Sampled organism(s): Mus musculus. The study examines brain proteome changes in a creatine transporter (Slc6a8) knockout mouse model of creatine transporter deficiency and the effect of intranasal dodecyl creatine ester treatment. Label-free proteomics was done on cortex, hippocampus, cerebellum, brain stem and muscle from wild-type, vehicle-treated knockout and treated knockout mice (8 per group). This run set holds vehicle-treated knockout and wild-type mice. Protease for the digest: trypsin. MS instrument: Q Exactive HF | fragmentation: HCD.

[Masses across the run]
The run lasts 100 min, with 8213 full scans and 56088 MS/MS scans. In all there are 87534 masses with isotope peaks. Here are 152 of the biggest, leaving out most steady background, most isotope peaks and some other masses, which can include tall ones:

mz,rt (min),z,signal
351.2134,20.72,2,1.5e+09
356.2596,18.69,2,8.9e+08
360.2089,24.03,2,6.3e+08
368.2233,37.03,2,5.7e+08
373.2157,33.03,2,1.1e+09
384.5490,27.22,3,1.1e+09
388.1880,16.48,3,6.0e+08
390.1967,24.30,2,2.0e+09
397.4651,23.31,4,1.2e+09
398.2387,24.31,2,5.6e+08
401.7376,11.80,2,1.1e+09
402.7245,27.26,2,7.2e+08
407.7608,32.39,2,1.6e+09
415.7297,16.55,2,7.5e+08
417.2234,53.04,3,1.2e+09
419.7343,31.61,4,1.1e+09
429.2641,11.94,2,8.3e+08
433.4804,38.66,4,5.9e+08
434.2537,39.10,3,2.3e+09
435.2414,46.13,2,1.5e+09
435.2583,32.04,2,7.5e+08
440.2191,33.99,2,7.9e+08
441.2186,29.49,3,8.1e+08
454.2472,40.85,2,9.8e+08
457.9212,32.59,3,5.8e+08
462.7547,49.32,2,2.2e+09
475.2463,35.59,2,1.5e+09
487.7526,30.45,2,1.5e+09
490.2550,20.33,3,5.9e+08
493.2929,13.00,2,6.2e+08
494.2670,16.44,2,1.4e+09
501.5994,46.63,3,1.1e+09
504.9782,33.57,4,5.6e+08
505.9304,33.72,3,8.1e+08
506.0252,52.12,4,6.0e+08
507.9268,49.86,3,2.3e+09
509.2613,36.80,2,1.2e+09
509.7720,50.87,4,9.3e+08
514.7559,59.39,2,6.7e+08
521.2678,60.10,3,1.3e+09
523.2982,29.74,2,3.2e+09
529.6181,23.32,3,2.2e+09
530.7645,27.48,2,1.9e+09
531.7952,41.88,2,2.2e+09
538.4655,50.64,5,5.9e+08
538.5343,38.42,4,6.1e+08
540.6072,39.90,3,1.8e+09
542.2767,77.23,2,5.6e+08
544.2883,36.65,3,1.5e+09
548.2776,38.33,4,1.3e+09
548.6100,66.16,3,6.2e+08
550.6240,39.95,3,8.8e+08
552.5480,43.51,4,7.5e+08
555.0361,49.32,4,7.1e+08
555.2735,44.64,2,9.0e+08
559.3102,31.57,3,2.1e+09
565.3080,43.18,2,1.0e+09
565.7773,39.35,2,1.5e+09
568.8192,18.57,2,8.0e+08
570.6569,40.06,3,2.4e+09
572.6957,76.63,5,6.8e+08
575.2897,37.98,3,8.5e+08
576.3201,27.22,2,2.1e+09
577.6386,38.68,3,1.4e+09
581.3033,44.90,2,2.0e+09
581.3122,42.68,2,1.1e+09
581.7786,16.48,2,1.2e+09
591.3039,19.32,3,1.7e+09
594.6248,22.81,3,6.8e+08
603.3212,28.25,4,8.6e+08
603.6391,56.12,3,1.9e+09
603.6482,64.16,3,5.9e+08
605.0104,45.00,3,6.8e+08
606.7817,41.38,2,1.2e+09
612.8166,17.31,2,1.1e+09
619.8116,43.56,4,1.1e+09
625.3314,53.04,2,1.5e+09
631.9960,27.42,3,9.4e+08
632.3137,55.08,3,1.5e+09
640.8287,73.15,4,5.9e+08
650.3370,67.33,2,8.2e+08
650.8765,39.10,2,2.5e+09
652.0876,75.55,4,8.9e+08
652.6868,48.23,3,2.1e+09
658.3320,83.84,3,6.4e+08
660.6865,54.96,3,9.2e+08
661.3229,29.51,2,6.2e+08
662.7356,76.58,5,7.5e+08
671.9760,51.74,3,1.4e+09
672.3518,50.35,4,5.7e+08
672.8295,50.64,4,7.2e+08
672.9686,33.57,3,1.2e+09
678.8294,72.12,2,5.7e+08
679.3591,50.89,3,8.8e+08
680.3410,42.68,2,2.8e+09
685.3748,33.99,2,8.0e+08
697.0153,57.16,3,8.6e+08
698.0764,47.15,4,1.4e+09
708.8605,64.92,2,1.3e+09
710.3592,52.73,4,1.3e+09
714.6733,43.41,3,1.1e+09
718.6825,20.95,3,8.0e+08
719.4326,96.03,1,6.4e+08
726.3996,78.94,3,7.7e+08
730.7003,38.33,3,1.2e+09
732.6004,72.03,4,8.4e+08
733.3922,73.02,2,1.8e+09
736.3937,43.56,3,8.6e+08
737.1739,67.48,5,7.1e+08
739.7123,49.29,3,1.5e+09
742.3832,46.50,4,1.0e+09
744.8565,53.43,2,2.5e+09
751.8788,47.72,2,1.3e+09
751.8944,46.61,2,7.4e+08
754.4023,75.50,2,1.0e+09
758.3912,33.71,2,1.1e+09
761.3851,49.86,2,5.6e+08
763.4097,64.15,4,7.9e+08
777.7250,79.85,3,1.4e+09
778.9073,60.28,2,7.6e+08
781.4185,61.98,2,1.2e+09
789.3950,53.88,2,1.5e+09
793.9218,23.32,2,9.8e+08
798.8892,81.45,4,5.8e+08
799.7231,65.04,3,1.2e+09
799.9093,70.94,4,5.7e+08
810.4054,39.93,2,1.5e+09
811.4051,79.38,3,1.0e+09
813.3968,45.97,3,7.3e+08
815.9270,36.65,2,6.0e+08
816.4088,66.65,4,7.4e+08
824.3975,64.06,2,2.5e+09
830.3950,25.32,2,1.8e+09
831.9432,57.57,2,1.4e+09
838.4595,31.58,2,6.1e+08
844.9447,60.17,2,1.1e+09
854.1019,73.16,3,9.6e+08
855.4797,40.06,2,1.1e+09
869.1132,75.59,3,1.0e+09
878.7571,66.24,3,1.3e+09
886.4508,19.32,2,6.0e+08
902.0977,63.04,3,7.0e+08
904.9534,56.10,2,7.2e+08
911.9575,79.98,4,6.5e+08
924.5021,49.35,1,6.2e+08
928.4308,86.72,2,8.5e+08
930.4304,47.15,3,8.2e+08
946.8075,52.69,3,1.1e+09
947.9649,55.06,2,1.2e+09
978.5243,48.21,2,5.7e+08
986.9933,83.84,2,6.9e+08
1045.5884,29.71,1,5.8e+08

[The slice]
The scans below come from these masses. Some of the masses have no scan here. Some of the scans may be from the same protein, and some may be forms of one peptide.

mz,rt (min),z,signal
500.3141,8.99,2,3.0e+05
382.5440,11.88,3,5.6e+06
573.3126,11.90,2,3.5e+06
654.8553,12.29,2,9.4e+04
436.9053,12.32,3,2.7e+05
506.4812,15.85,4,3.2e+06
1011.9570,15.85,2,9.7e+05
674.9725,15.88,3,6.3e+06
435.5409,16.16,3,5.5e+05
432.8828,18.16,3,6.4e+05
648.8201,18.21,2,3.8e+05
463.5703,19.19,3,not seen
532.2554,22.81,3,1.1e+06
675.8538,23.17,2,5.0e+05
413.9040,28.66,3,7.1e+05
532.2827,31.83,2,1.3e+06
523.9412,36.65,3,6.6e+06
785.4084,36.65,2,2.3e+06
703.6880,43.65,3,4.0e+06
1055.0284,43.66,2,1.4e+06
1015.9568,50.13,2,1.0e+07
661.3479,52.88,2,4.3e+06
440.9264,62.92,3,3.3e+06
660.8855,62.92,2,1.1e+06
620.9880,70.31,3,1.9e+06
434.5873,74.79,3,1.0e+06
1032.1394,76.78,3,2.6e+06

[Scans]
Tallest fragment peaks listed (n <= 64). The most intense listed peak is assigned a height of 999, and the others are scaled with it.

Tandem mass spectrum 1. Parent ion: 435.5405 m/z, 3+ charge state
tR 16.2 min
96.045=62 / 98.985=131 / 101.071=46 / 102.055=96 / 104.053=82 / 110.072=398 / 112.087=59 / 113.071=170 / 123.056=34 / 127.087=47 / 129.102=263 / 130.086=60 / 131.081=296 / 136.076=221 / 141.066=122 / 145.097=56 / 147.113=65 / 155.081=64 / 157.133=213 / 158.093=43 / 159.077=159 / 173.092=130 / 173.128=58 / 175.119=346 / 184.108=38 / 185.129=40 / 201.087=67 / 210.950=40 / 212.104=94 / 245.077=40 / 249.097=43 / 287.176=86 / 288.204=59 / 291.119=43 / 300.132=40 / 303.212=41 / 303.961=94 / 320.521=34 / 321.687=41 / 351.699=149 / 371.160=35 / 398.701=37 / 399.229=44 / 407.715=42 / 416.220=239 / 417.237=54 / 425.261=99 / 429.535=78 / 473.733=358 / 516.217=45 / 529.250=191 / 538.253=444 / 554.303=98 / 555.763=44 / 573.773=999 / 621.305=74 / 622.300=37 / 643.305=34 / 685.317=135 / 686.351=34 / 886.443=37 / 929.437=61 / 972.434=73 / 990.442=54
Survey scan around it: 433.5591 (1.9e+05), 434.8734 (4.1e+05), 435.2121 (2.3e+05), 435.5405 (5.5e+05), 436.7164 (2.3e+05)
Ranking:
1. GTAEDEERLER | 99%
Source protein: Carnosine N-methyltransferase (Carnmt1, Q80UY1)
Matched peaks:
- 102.055: imm(E)
- 112.087: imm(R-NH3)
- 131.081: a2
- 141.066: b2-H2O
- 145.097: internal TA-CO
- 155.081: internal TA-H2O
- 158.093: y1-NH3
- 159.077: b2
- 173.092: internal TA
- 175.119: y1
- 201.087: internal AE
- 212.104: b3-H2O
- 245.077: internal ED
- 287.176: y4²⁺
- 351.699: y5²⁺
- 416.220: y6²⁺
- 429.535: prec-H2O³⁺
- 473.733: y7²⁺
- 529.250: y8-H2O²⁺
- 538.253: y8²⁺
- 573.773: y9²⁺
- 929.437: y7-NH3

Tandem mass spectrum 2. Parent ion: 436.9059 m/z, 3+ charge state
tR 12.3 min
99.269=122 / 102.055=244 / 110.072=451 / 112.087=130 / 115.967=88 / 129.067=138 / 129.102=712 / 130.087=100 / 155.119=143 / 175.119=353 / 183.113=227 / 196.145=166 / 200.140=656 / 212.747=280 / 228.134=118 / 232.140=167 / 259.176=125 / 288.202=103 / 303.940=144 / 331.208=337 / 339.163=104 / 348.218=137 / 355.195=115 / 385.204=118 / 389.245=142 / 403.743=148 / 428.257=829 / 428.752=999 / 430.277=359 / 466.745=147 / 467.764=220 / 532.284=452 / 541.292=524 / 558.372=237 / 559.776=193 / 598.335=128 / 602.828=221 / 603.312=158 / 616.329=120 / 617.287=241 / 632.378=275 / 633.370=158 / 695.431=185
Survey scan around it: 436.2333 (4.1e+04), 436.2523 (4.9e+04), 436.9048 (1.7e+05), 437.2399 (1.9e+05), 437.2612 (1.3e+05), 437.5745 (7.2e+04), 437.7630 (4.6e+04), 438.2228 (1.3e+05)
Ranking:
1. NLEEQHKVVGR | 99%
Source protein: Cardiomyopathy-associated protein 5 (Cmya5, Q70KF4)
Matched peaks:
- 102.055: imm(E)
- 110.072: imm(H)
- 112.087: imm(R-NH3)
- 175.119: y1
- 200.140: a2
- 228.134: b2
- 232.140: y2
- 331.208: y3
- 339.163: b3-H2O
- 348.218: y6²⁺
- 430.277: y4
- 467.764: y8-H2O²⁺
- 532.284: y9-H2O²⁺
- 541.292: y9²⁺
- 558.372: y5
- 695.431: y6

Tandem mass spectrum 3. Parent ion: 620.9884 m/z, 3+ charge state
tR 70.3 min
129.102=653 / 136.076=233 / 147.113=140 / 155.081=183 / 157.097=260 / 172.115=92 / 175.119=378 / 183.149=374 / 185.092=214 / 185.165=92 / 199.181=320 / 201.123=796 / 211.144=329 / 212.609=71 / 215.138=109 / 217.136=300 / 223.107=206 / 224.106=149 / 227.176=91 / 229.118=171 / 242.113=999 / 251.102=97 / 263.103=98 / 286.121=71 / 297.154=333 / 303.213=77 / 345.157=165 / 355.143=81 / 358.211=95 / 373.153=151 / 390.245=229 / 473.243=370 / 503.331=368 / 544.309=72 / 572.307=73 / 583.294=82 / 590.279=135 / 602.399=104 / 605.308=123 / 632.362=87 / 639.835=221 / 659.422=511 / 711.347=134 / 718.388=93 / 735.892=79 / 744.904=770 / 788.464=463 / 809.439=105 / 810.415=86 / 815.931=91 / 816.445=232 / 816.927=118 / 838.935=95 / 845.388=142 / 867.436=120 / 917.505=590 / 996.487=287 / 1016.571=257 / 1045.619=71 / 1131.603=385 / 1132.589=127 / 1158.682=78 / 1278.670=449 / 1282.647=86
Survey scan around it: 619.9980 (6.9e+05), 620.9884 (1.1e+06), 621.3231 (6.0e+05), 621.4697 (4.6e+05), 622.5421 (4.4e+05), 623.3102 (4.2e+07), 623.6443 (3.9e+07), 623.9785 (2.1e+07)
Ranking:
1. SPGMPLFDVEEGVLSKR | 99%
Source protein: Cardiomyopathy-associated protein 5 (Cmya5, Q70KF4)
Matched peaks:
- 155.081: internal PG
- 157.097: a2
- 175.119: y1
- 183.149: internal PL-CO
- 185.092: b2
- 201.123: internal LS
- 211.144: internal PL
- 224.106: b3-H2O
- 229.118: internal VE
- 242.113: b3
- 263.103: internal FD
- 286.121: internal PGM
- 303.213: y2
- 345.157: a4
- 355.143: b4-H2O
- 358.211: internal PLF
- 373.153: b4
- 390.245: y3
- 503.331: y4
- 572.307: internal PLFDV
- 583.294: b6
- 602.399: y5
- 639.835: y11²⁺
- 659.422: y6
- 735.892: y13-H2O²⁺
- 744.904: y13²⁺
- 788.464: y7
- 810.415: y14²⁺
- 838.935: y15²⁺
- 845.388: b8
- 917.505: y8
- 1016.571: y9
- 1131.603: y10
- 1278.670: y11

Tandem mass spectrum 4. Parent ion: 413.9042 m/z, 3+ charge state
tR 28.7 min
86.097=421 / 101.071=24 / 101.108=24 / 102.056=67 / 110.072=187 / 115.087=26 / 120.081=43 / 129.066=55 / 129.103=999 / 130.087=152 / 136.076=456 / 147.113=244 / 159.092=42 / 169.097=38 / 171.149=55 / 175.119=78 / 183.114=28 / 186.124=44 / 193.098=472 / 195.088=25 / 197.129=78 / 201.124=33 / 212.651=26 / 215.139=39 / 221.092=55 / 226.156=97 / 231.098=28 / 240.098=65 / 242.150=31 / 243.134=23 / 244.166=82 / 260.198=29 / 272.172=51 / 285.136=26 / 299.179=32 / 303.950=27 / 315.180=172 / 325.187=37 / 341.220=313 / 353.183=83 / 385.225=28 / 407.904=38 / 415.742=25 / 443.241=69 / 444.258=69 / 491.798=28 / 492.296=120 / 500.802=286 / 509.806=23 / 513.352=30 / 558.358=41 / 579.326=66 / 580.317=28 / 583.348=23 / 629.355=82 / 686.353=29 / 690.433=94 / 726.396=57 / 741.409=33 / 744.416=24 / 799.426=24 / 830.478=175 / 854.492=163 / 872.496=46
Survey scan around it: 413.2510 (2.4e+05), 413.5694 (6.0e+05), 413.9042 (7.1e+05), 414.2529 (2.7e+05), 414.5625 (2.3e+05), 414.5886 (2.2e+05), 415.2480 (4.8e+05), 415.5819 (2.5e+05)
Ranking:
1. QIINEELKPR | 90%
Source protein: Serine/threonine/tyrosine-interacting-like protein 2 (Styxl2, Q148W8)
Matched peaks:
- 86.097: imm(L/I)
- 101.071: a1
- 101.108: imm(K)
- 102.056: imm(E)
- 175.119: y1
- 242.150: b2
- 272.172: y2
- 407.904: prec-H2O³⁺
- 443.241: y7²⁺
- 513.352: y4

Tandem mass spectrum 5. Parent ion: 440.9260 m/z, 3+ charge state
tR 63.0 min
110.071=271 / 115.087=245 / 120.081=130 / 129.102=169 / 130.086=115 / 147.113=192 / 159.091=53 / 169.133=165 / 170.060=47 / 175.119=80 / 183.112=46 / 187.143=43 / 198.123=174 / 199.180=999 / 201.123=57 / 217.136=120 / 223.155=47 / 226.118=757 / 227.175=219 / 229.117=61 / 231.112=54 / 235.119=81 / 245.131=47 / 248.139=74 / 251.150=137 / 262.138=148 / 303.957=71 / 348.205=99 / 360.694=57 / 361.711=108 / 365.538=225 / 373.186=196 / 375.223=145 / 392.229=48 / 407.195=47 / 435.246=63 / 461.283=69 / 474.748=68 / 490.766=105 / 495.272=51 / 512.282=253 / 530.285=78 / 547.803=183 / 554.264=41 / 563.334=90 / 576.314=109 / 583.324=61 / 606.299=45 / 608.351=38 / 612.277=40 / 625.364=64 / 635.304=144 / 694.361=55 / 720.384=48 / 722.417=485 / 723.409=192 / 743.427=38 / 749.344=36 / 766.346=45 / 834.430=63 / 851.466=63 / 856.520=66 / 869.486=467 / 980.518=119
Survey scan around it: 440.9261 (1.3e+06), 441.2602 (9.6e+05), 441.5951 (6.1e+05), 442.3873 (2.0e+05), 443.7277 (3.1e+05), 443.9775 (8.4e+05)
Ranking:
1. LLPQFPLHLDK | 99%
Source protein: Carnosine N-methyltransferase (Carnmt1, Q80UY1)
Matched peaks:
- 110.071: imm(H)
- 120.081: imm(F)
- 129.102: y1-H2O
- 130.086: y1-NH3
- 147.113: y1
- 198.123: internal PQ-CO
- 199.180: a2
- 201.123: internal LD-CO
- 223.155: internal LH-CO
- 226.118: internal PQ
- 227.175: b2
- 229.117: internal LD
- 251.150: internal LH
- 262.138: y2
- 348.205: internal PLH
- 361.711: y6²⁺
- 365.538: y9³⁺
- 373.186: internal PQF
- 375.223: y3
- 435.246: y7²⁺
- 461.283: internal PLHL
- 490.766: y8-NH3²⁺
- 495.272: internal FPLH
- 512.282: y4
- 547.803: y9²⁺
- 576.314: internal PLHLD
- 583.324: internal PQFPL
- 625.364: y5
- 720.384: internal PQFPLH
- 722.417: y6
- 851.466: y7-H2O
- 869.486: y7
- 980.518: y8-NH3

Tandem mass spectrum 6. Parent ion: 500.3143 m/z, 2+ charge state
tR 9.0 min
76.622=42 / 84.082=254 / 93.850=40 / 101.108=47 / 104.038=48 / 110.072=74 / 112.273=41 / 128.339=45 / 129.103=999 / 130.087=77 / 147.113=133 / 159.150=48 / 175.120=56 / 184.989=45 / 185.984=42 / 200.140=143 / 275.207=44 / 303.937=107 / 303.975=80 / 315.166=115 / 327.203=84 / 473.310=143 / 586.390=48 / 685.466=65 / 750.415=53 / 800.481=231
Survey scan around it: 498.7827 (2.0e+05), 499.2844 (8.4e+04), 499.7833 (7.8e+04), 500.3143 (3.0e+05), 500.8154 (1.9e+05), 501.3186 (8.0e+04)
Ranking:
1. AKDVLPTKK | 99%
Source protein: FH1/FH2 domain-containing protein 1 (Fhod1, Q6P9Q4)
Matched peaks:
- 84.082: imm(K-NH3)
- 101.108: imm(K)
- 129.103: y1-H2O
- 130.087: y1-NH3
- 147.113: y1
- 200.140: b2
- 275.207: y2
- 315.166: b3
- 327.203: internal PTK
- 473.310: y4
- 586.390: y5
- 685.466: y6
- 800.481: y7

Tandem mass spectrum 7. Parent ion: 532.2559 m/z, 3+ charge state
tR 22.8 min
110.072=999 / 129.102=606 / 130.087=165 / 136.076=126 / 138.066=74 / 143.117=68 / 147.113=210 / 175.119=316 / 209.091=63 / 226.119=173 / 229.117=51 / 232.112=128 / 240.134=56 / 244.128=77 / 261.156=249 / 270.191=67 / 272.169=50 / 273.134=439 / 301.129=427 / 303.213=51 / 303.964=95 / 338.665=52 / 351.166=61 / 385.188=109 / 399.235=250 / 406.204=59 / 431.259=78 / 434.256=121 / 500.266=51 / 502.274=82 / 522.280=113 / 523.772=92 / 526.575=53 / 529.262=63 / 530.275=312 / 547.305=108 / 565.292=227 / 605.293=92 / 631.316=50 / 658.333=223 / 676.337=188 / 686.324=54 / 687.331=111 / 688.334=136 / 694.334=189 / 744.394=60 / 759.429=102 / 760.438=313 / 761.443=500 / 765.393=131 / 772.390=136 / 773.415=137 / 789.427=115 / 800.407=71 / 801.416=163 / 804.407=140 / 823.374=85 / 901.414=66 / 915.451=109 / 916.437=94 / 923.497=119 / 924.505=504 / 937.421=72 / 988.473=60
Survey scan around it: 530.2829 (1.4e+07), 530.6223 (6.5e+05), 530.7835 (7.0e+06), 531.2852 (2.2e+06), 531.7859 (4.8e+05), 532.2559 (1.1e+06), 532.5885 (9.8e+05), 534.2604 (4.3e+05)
Ranking:
1. RLEMQNEEMMKR | 99%
Source protein: Cardiomyopathy-associated protein 5 (Cmya5, Q70KF4)
Matched peaks:
- 175.119: y1
- 270.191: b2
- 303.213: y2
- 338.665: y5-H2O²⁺
- 399.235: b3
- 434.256: y3
- 526.575: prec-NH3³⁺
- 530.275: b4
- 565.292: y4
- 658.333: b5
- 676.337: y5-H2O
- 694.334: y5
- 772.390: b6
- 823.374: y6
- 901.414: b7
- 937.421: y7

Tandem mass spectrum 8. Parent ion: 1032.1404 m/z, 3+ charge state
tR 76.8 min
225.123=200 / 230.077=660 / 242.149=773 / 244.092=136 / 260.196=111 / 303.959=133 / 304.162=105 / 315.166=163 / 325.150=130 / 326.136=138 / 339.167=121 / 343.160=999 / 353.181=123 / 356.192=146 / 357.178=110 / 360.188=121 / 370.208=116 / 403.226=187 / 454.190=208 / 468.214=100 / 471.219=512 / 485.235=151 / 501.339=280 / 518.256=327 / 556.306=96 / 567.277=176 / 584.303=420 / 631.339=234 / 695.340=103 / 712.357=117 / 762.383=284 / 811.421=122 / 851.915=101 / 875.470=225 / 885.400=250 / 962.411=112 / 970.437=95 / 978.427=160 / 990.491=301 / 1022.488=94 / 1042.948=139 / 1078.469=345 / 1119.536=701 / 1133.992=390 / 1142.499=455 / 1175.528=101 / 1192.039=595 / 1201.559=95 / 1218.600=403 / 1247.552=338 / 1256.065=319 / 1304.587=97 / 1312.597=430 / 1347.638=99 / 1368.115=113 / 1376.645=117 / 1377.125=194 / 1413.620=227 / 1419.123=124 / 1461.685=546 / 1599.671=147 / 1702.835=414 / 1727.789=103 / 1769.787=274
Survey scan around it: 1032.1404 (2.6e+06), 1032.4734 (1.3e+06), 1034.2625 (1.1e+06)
Ranking:
1. NDLQLQVQAEQDNLADAEERC[Carbamidomethyl]DQLIK and a potassium ion in place of a proton (+37.956 Da), position not fixed by the fragments | 40%
2. another sequence or form | 60%
Source protein: Myosin-7 (Myh7, Q91Z83), if the peptide is right
Matched peaks:
- 230.077: b2
- 242.149: internal LQ
- 244.092: internal QD
- 260.196: y2
- 315.166: a3
- 325.150: b3-H2O
- 326.136: b3-NH3
- 343.160: b3
- 356.192: internal QVQ
- 357.178: internal DLQ
- 370.208: internal QLQ
- 454.190: b4-NH3
- 471.219: b4
- 501.339: y4
- 556.306: a5
- 567.277: b5-NH3
- 584.303: b5
- 695.340: b6-NH3
- 712.357: b6
- 811.421: b7
- 978.427: y16²⁺
- 1042.948: y17²⁺
- 1078.469: y18²⁺
- 1133.992: y19-NH3²⁺
- 1142.499: y19²⁺
- 1192.039: y20²⁺
- 1247.552: y21-NH3²⁺
- 1256.065: y21²⁺
- 1312.597: y22²⁺
- 1368.115: y23-NH3²⁺
- 1376.645: y23²⁺

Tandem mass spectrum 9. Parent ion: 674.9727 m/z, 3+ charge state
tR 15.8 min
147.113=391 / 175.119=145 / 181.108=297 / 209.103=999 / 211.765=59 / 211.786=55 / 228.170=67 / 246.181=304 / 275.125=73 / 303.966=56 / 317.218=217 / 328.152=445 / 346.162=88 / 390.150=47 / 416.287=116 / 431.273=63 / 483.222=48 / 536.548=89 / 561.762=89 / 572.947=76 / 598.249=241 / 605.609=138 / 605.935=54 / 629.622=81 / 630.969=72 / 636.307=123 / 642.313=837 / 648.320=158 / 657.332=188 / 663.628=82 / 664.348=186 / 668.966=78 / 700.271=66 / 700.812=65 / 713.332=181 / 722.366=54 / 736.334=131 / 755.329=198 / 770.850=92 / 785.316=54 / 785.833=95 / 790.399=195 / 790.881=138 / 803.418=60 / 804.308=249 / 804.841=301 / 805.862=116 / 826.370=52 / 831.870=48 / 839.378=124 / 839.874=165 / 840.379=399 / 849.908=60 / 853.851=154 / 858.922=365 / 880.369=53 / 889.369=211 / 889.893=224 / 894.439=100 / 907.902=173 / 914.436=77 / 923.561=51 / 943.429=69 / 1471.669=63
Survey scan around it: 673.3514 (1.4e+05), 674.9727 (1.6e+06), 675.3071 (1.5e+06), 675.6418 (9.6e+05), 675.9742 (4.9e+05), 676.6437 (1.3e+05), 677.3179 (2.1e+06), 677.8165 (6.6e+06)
Ranking:
1. HAHHDLGRES[Phospho]EEEVAVK | 90%
Source protein: Histidine rich calcium binding protein (Hrc, G5E8J6)
Matched peaks:
- 147.113: y1
- 181.108: a2
- 209.103: b2
- 228.170: y2-H2O
- 246.181: y2
- 275.125: internal HH
- 317.218: y3
- 328.152: b3-H2O
- 346.162: b3
- 390.150: internal HHD
- 416.287: y4
- 483.222: b4
- 561.762: b10-H3PO4²⁺
- 598.249: b5
- 605.609: y15³⁺
- 642.313: prec-H3PO4³⁺
- 664.348: y12-H3PO4²⁺
- 668.966: prec-H2O³⁺
- 713.332: y12²⁺
- 755.329: b13-H3PO4²⁺
- 770.850: y13²⁺
- 803.418: y7
- 804.308: b13²⁺
- 839.378: y14²⁺
- 839.874: y14²⁺ iso1
- 840.379: b15-H3PO4²⁺
- 853.851: b14²⁺
- 858.922: y15-H3PO4²⁺
- 880.369: b15-H2O²⁺
- 889.369: b15²⁺
- 894.439: y16-H3PO4²⁺
- 907.902: y15²⁺
- 943.429: y16²⁺

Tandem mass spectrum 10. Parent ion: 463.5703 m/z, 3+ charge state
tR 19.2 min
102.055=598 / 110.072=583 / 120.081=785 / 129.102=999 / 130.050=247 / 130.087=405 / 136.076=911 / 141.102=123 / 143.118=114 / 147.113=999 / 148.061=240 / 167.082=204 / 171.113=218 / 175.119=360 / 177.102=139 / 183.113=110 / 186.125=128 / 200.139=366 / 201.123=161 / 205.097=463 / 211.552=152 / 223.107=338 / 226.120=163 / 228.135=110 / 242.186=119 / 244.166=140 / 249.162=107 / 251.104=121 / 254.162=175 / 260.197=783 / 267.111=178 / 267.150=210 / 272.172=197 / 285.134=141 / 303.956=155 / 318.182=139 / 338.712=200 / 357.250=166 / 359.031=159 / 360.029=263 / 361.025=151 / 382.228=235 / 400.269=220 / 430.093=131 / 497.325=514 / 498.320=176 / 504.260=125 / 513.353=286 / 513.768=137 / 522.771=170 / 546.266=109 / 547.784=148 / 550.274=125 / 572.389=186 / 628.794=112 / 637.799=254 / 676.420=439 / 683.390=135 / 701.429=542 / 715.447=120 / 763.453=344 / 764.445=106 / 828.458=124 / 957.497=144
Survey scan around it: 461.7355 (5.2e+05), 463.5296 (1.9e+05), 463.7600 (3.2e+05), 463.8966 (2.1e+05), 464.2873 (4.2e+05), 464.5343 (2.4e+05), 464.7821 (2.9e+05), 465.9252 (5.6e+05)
Ranking:
1. FFHETETPRPK | 99%
Source protein: NADH dehydrogenase [ubiquinone] 1 alpha subcomplex subunit 6 (Ndufa6, Q9CQZ5)
Matched peaks:
- 102.055: imm(E)
- 110.072: imm(H)
- 120.081: imm(F)
- 129.102: y1-H2O
- 130.087: y1-NH3
- 147.113: y1
- 244.166: y2
- 249.162: y4²⁺
- 267.150: a2
- 400.269: y3
- 497.325: y4
- 547.784: y9²⁺
- 828.458: y7
- 957.497: y8

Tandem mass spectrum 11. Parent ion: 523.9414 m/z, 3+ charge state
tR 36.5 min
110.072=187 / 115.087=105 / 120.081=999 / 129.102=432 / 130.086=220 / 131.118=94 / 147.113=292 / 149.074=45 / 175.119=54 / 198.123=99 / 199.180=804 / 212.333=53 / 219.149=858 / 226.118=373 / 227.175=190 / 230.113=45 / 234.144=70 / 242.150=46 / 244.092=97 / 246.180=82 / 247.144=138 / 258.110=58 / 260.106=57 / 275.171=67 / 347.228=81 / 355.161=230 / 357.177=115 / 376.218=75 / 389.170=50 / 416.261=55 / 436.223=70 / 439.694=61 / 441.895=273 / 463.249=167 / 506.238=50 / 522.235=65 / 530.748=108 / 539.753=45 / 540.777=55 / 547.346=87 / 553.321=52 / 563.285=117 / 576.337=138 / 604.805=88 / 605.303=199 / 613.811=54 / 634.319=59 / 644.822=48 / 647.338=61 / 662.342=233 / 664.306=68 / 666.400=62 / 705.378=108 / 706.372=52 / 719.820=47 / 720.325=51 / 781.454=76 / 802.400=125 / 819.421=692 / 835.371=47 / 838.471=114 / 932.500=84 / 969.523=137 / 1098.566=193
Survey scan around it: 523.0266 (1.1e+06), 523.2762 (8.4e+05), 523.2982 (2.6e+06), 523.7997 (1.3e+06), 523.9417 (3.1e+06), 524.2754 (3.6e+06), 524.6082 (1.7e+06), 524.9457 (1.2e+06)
Ranking:
1. FVPQEMGPHTVTVK | 99%
Source protein: Filamin-C (Flnc, Q8VHX6)
Matched peaks:
- 110.072: imm(H)
- 120.081: imm(F)
- 129.102: y1-H2O
- 130.086: y1-NH3
- 147.113: y1
- 198.123: internal PQ-CO
- 219.149: a2
- 226.118: internal PQ
- 230.113: internal QE-CO
- 246.180: y2
- 247.144: b2
- 258.110: internal QE
- 347.228: y3
- 355.161: internal PQE
- 441.895: y12³⁺
- 540.777: y10-H2O²⁺
- 547.346: y5
- 604.805: y11-H2O²⁺
- 605.303: y11-NH3²⁺
- 613.811: y11²⁺
- 662.342: y12²⁺
- 666.400: y6-H2O
- 781.454: y7
- 838.471: y8
- 969.523: y9
- 1098.566: y10
Further peaks fit a co-eluting peptide: LINELSTQK, 2+, precursor 523.30. Ions: b2 227.175, y2 275.171, y3 376.218, y4 463.249, y5 576.337, y6 705.378, y7 819.421, y8 932.500

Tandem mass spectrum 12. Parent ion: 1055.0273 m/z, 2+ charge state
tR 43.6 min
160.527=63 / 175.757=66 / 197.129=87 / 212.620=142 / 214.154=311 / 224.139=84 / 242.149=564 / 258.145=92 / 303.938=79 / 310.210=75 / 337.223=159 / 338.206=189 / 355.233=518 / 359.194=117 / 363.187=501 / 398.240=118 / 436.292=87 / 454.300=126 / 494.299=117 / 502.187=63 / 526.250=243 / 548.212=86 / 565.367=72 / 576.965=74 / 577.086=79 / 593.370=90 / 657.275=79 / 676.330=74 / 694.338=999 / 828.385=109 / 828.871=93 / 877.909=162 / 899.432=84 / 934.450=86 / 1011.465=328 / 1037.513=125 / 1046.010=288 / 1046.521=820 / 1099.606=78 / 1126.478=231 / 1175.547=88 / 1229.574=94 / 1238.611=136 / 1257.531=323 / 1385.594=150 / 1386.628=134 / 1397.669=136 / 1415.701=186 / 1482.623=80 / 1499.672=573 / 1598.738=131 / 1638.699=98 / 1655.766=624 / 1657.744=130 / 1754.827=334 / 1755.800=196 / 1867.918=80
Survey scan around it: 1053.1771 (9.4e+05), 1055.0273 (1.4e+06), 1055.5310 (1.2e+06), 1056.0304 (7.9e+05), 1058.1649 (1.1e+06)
Ranking:
1. QLIVGVNKMDSTEPAYSEK | 99%
Source protein: Elongation factor 1-alpha 2 (Eef1a2, P62631)
Matched peaks:
- 214.154: a2
- 224.139: b2-H2O
- 242.149: b2
- 258.145: y2-H2O
- 337.223: b3-H2O
- 338.206: b3-NH3
- 355.233: b3
- 363.187: y3
- 436.292: b4-H2O
- 454.300: b4
- 494.299: b5-NH3
- 526.250: y4
- 593.370: b6-NH3
- 676.330: y6-H2O
- 694.338: y6
- 828.385: y15²⁺
- 877.909: y16²⁺
- 934.450: y17²⁺
- 1011.465: y9
- 1046.010: prec-H2O²⁺
- 1046.521: prec-NH3²⁺
- 1126.478: y10
- 1257.531: y11
- 1415.701: b13
- 1482.623: y13-NH3
- 1499.672: y13
- 1598.738: y14
- 1638.699: y15-NH3
- 1655.766: y15
- 1754.827: y16
- 1867.918: y17

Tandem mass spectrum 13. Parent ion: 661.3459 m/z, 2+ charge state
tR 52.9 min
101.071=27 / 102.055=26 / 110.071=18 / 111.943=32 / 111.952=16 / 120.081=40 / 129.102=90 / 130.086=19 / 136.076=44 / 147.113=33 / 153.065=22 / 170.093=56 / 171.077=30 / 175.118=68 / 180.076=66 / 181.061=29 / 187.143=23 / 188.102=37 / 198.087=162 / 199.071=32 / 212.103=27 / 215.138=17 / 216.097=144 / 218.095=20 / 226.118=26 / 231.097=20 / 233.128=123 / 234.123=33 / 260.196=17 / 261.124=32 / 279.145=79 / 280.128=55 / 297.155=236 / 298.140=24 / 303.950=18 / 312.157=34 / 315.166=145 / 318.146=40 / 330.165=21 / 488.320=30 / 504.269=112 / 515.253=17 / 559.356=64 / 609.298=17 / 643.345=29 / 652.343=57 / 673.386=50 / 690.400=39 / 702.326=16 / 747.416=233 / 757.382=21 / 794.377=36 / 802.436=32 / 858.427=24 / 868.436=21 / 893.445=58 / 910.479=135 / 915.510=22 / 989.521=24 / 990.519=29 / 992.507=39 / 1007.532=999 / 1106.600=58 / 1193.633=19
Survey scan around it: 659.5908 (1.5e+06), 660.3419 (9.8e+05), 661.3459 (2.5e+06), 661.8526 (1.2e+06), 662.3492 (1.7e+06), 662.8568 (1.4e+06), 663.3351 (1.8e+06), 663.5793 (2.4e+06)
Ranking:
1. QSVPYGMATVIR | 90%
Source protein: Junctophilin-1 (Jph1, Q9ET80)
Matched peaks:
- 101.071: a1
- 136.076: imm(Y)
- 175.118: y1
- 188.102: a2
- 198.087: b2-H2O
- 199.071: b2-NH3
- 216.097: b2
- 233.128: internal PY-CO
- 261.124: internal PY
- 297.155: b3-H2O
- 298.140: b3-NH3
- 315.166: b3
- 318.146: internal PYG
- 488.320: y4
- 504.269: y9²⁺
- 559.356: y5
- 652.343: prec-H2O²⁺
- 690.400: y6
- 747.416: y7
- 893.445: y8-NH3
- 910.479: y8
- 989.521: y9-H2O
- 990.519: y9-H2O iso1
- 1007.532: y9
- 1106.600: y10
- 1193.633: y11

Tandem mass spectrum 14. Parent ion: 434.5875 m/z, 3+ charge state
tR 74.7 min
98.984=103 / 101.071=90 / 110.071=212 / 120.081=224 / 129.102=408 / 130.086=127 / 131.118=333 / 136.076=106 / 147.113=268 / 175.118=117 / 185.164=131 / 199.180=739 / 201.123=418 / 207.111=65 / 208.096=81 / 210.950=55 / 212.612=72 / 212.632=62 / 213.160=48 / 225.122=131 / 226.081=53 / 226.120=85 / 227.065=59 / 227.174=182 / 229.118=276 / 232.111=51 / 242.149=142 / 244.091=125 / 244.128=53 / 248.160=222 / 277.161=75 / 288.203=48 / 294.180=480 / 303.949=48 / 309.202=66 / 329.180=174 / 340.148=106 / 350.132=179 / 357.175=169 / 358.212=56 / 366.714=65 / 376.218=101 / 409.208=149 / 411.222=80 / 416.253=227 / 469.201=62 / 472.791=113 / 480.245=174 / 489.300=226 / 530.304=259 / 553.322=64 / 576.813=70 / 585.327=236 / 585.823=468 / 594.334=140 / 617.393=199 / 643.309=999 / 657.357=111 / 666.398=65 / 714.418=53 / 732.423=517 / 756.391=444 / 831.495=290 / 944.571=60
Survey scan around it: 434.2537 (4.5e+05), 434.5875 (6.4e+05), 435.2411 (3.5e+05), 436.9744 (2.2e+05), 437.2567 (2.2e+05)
Ranking:
1. LQDLVDKLQTK via the M+1 peak | 90%
Source protein: Myosin-4 (Myh4, Q5SX39)
Matched peaks:
- 101.071: imm(Q)
- 129.102: y1-H2O
- 130.086: y1-NH3
- 147.113: y1
- 225.122: b2-NH3
- 242.149: b2
- 248.160: y2
- 309.202: y5²⁺
- 329.180: a3
- 340.148: b3-NH3
- 357.175: b3
- 358.212: y3-H2O
- 366.714: y6²⁺
- 376.218: y3
- 416.253: y7²⁺
- 472.791: y8²⁺
- 489.300: y4
- 530.304: y9²⁺
- 585.327: y10-H2O²⁺
- 585.823: y10-NH3²⁺
- 594.334: y10²⁺
- 617.393: y5
- 714.418: y6-H2O
- 732.423: y6
- 831.495: y7
- 944.571: y8
Further peaks fit a co-eluting peptide: ILYADFK, 2+, precursor 435.24. Ions: b2 227.174, y2 294.180, y3 409.208, y4 480.245, y5 643.309, y6 756.391

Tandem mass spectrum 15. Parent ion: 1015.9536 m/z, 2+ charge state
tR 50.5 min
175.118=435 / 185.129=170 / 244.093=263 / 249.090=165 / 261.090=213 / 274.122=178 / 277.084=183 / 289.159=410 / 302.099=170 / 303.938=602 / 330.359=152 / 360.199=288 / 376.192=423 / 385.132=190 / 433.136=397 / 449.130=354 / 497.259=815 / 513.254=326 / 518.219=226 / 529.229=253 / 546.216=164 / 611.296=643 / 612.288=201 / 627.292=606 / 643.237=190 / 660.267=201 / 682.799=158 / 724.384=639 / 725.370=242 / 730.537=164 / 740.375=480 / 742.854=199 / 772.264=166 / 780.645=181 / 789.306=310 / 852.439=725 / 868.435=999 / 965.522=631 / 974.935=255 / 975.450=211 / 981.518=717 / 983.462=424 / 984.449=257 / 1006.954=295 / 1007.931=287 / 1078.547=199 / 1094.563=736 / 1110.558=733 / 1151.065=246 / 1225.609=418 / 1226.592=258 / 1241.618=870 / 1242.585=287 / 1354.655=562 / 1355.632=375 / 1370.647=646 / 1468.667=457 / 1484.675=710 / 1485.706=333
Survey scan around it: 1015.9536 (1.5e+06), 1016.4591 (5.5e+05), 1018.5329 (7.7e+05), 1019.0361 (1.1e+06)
Ranking:
1. MEGDLNEMEIQLNHSNR via the M+1 peak | 85%
2. another sequence or form | 15%
Source protein: Myosin-1 (Myh1, Q5SX40) (or a close relative)
Matched peaks:
- 175.118: y1
- 244.093: internal NE
- 261.090: b2
- 289.159: y2
- 302.099: internal EGD
- 376.192: y3
- 433.136: b4
- 513.254: y4
- 546.216: b5
- 627.292: y5
- 643.237: b6-NH3
- 660.267: b6
- 740.375: y6
- 742.854: y12²⁺
- 789.306: b7
- 868.435: y7
- 981.518: y8
- 1006.954: prec-NH3²⁺
- 1110.558: y9
- 1241.618: y10
- 1370.647: y11
- 1484.675: y12

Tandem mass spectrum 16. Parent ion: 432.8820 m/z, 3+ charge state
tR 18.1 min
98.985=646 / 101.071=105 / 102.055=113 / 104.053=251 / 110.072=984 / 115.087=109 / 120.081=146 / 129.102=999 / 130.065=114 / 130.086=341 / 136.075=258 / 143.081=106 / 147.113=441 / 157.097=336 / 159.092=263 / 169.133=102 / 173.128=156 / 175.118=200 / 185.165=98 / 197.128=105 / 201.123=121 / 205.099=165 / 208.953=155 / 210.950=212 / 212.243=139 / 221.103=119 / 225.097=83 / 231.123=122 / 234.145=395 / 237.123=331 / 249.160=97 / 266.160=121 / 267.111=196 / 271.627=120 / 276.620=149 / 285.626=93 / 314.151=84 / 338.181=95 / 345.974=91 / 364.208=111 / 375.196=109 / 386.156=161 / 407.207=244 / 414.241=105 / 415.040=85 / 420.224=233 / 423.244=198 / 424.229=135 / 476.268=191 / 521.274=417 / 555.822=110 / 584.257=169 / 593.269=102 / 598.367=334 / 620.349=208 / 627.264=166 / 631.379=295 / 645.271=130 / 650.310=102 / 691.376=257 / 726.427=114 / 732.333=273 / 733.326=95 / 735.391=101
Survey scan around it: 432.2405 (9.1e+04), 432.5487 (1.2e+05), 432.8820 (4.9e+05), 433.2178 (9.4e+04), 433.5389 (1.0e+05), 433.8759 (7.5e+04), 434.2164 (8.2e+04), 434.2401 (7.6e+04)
Ranking:
1. EHHTTGLTWSK | 99%
Source protein: Adenylyl cyclase-associated protein 2 (Cap2, Q9CYT6)
Matched peaks:
- 102.055: a1
- 110.072: imm(H)
- 129.102: y1-H2O
- 130.086: y1-NH3
- 147.113: y1
- 159.092: imm(W)
- 234.145: y2
- 267.111: b2
- 386.156: b3-H2O
- 420.224: y3
- 521.274: y4
- 645.271: b6-H2O
- 691.376: y6

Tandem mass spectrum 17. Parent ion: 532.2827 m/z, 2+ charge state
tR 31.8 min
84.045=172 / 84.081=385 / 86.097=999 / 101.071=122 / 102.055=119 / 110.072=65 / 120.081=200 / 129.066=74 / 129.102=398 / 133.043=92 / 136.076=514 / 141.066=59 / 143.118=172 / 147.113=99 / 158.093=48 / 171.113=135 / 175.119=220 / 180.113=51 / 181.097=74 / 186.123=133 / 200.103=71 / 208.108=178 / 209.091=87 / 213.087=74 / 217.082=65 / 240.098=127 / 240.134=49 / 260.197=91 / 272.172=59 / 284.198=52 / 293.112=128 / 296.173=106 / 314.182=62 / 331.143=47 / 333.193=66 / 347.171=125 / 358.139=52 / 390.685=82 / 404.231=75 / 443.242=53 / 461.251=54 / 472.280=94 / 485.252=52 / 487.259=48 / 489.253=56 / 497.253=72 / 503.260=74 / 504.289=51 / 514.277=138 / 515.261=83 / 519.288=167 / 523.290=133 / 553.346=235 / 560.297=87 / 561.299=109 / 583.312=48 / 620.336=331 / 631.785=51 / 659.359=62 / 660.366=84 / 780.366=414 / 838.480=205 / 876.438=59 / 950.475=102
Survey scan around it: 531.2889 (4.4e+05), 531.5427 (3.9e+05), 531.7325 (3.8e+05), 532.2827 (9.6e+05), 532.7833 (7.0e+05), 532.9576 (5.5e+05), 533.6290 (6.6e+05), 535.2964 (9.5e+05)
Ranking:
1. LGIC[Carbamidomethyl]TSSAVR | 99%
Source protein: Cardiomyopathy-associated protein 5 (Cmya5, Q70KF4)
Matched peaks:
- 86.097: imm(L/I)
- 133.043: imm(C(cam))
- 143.118: a2
- 158.093: y1-NH3
- 171.113: b2
- 175.119: y1
- 284.198: b3
- 331.143: internal GIC[Carbamidomethyl]
- 390.685: y7²⁺
- 519.288: y5
- 620.336: y6
- 780.366: y7
- 950.475: y9

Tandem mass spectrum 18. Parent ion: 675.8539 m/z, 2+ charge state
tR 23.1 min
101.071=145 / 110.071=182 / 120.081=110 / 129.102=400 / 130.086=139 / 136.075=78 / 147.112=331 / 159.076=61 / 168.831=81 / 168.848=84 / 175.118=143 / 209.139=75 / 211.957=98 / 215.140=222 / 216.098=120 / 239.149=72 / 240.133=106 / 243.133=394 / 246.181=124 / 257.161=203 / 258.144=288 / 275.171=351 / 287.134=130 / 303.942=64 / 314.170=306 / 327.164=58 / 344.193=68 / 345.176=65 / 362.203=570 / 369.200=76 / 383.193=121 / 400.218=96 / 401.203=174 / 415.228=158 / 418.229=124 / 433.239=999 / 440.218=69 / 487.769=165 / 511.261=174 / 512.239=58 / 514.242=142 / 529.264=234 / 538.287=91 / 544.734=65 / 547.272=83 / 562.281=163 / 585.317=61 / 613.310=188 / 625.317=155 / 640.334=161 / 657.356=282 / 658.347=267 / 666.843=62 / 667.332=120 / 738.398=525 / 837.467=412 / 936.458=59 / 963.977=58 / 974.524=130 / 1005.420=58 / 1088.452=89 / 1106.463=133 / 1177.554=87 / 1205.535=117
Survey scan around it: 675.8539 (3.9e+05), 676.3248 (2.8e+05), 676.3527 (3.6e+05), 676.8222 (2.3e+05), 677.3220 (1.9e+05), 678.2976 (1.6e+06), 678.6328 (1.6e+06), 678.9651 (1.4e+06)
Ranking:
1. AGFTHVLNAAHGR | 99%
Source protein: Dual specificity phosphatase 29 (Dusp29, Q8BK84)
Matched peaks:
- 101.071: a2
- 110.071: imm(H)
- 120.081: imm(F)
- 175.118: y1
- 369.200: y3
- 487.769: y9²⁺
- 514.242: b5
- 538.287: y10²⁺
- 585.317: a6
- 613.310: b6
- 625.317: y6
- 640.334: y12²⁺
- 666.843: prec-H2O²⁺
- 667.332: prec-NH3²⁺
- 738.398: y7
- 837.467: y8
- 974.524: y9
Further peaks fit a co-eluting peptide: GSDRWATC[Carbamidomethyl]ATVK, 2+, precursor 676.33. Ions: y1 147.112, y2 246.181, y8 936.458, b9 1005.420, b10 1106.463, b11 1205.535

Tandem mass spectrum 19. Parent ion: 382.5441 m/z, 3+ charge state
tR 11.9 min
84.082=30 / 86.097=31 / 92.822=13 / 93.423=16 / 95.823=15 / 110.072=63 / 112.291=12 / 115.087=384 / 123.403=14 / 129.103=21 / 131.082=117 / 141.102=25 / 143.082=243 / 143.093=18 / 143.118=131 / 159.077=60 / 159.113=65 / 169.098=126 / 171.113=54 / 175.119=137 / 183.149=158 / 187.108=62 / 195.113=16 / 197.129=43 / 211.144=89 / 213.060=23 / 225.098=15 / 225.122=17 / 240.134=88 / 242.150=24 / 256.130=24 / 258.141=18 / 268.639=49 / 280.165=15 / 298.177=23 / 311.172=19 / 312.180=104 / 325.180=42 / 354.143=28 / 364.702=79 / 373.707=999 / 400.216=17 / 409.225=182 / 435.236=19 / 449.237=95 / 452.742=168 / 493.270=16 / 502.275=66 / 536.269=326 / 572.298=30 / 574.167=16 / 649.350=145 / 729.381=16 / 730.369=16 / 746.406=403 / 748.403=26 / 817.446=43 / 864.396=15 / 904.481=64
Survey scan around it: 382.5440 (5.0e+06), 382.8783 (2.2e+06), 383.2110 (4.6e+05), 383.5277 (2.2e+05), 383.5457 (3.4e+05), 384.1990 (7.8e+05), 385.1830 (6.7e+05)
Ranking:
1. AAVSAPLSHHR | 99%
Source protein: Histidine rich calcium binding protein (Hrc, G5E8J6)
Matched peaks:
- 86.097: imm(L/I)
- 110.072: imm(H)
- 115.087: a2
- 131.082: internal SA-CO
- 141.102: internal AP-CO
- 143.082: b2
- 143.118: internal AV-CO
- 159.077: internal SA
- 159.113: internal VS-CO
- 169.098: internal AP
- 171.113: internal AV
- 175.119: y1
- 183.149: internal PL-CO
- 187.108: internal VS
- 211.144: internal PL
- 225.098: internal SH
- 225.122: y3²⁺
- 242.150: b3
- 256.130: internal SAP
- 268.639: y4²⁺
- 280.165: internal PLS-H2O
- 298.177: internal PLS
- 311.172: b4-H2O
- 312.180: y2
- 325.180: y5²⁺
- 364.702: y6-H2O²⁺
- 373.707: y6²⁺
- 400.216: b5
- 409.225: y7²⁺
- 435.236: internal PLSH
- 449.237: y3
- 452.742: y8²⁺
- 493.270: y9-H2O²⁺
- 502.275: y9²⁺
- 536.269: y4
- 572.298: internal PLSHH
- 649.350: y5
- 729.381: y6-NH3
- 746.406: y6
- 817.446: y7
- 904.481: y8

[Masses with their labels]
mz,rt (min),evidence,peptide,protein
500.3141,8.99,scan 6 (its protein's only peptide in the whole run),AKDVLPTKK,Fhod1 (rests on one peptide)
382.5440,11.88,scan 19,AAVSAPLSHHR,Hrc
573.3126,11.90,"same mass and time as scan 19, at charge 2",AAVSAPLSHHR,Hrc
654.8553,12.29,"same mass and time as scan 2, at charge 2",NLEEQHKVVGR,Cmya5
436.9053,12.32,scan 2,NLEEQHKVVGR,Cmya5
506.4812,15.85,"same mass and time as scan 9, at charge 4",HAHHDLGRES[Phospho]EEEVAVK,Hrc
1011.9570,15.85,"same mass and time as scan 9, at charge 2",HAHHDLGRES[Phospho]EEEVAVK,Hrc
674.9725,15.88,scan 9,HAHHDLGRES[Phospho]EEEVAVK,Hrc
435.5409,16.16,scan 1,GTAEDEERLER,Carnmt1
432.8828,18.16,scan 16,EHHTTGLTWSK,Cap2
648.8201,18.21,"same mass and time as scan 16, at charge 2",EHHTTGLTWSK,Cap2
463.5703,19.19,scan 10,FFHETETPRPK,Ndufa6
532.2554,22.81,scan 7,RLEMQNEEMMKR,Cmya5
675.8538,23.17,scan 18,AGFTHVLNAAHGR,Dusp29
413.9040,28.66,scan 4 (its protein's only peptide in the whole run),QIINEELKPR,Styxl2 (rests on one peptide)
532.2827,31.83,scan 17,LGIC[Carbamidomethyl]TSSAVR,Cmya5
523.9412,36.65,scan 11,FVPQEMGPHTVTVK,Flnc
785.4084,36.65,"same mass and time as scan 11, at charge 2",FVPQEMGPHTVTVK,Flnc
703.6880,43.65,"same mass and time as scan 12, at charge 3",QLIVGVNKMDSTEPAYSEK,Eef1a2
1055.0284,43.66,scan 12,QLIVGVNKMDSTEPAYSEK,Eef1a2
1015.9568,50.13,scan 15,MEGDLNEMEIQLNHSNR via the M+1 peak,Myh1 (or a close relative)
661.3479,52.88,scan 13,QSVPYGMATVIR,Jph1
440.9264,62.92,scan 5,LLPQFPLHLDK,Carnmt1
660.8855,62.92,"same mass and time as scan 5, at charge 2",LLPQFPLHLDK,Carnmt1
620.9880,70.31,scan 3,SPGMPLFDVEEGVLSKR,Cmya5
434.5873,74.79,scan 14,LQDLVDKLQTK via the M+1 peak,Myh4
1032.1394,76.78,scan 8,"NDLQLQVQAEQDNLADAEERC[Carbamidomethyl]DQLIK, carrying a potassium ion in place of a proton (+37.956 Da) at an undetermined site (only a guess)","Myh7, if the peptide is right"

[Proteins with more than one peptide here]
- Scans 1 and 5: 2 peptides of Carnosine N-methyltransferase (Carnmt1, Q80UY1). These scans cover residues 44-54 and 92-102 of its 400 residues.
- Scans 2, 3, 7 and 17: 4 peptides of Cardiomyopathy-associated protein 5 (Cmya5, Q70KF4). These scans cover residues 2830-2846, 2971-2981, 3257-3268 and 3629-3638 of its 3739 residues.
- Scans 9 and 19: 2 peptides of Histidine rich calcium binding protein (Hrc, G5E8J6). These scans cover residues 412-428 and 588-598 of its 738 residues.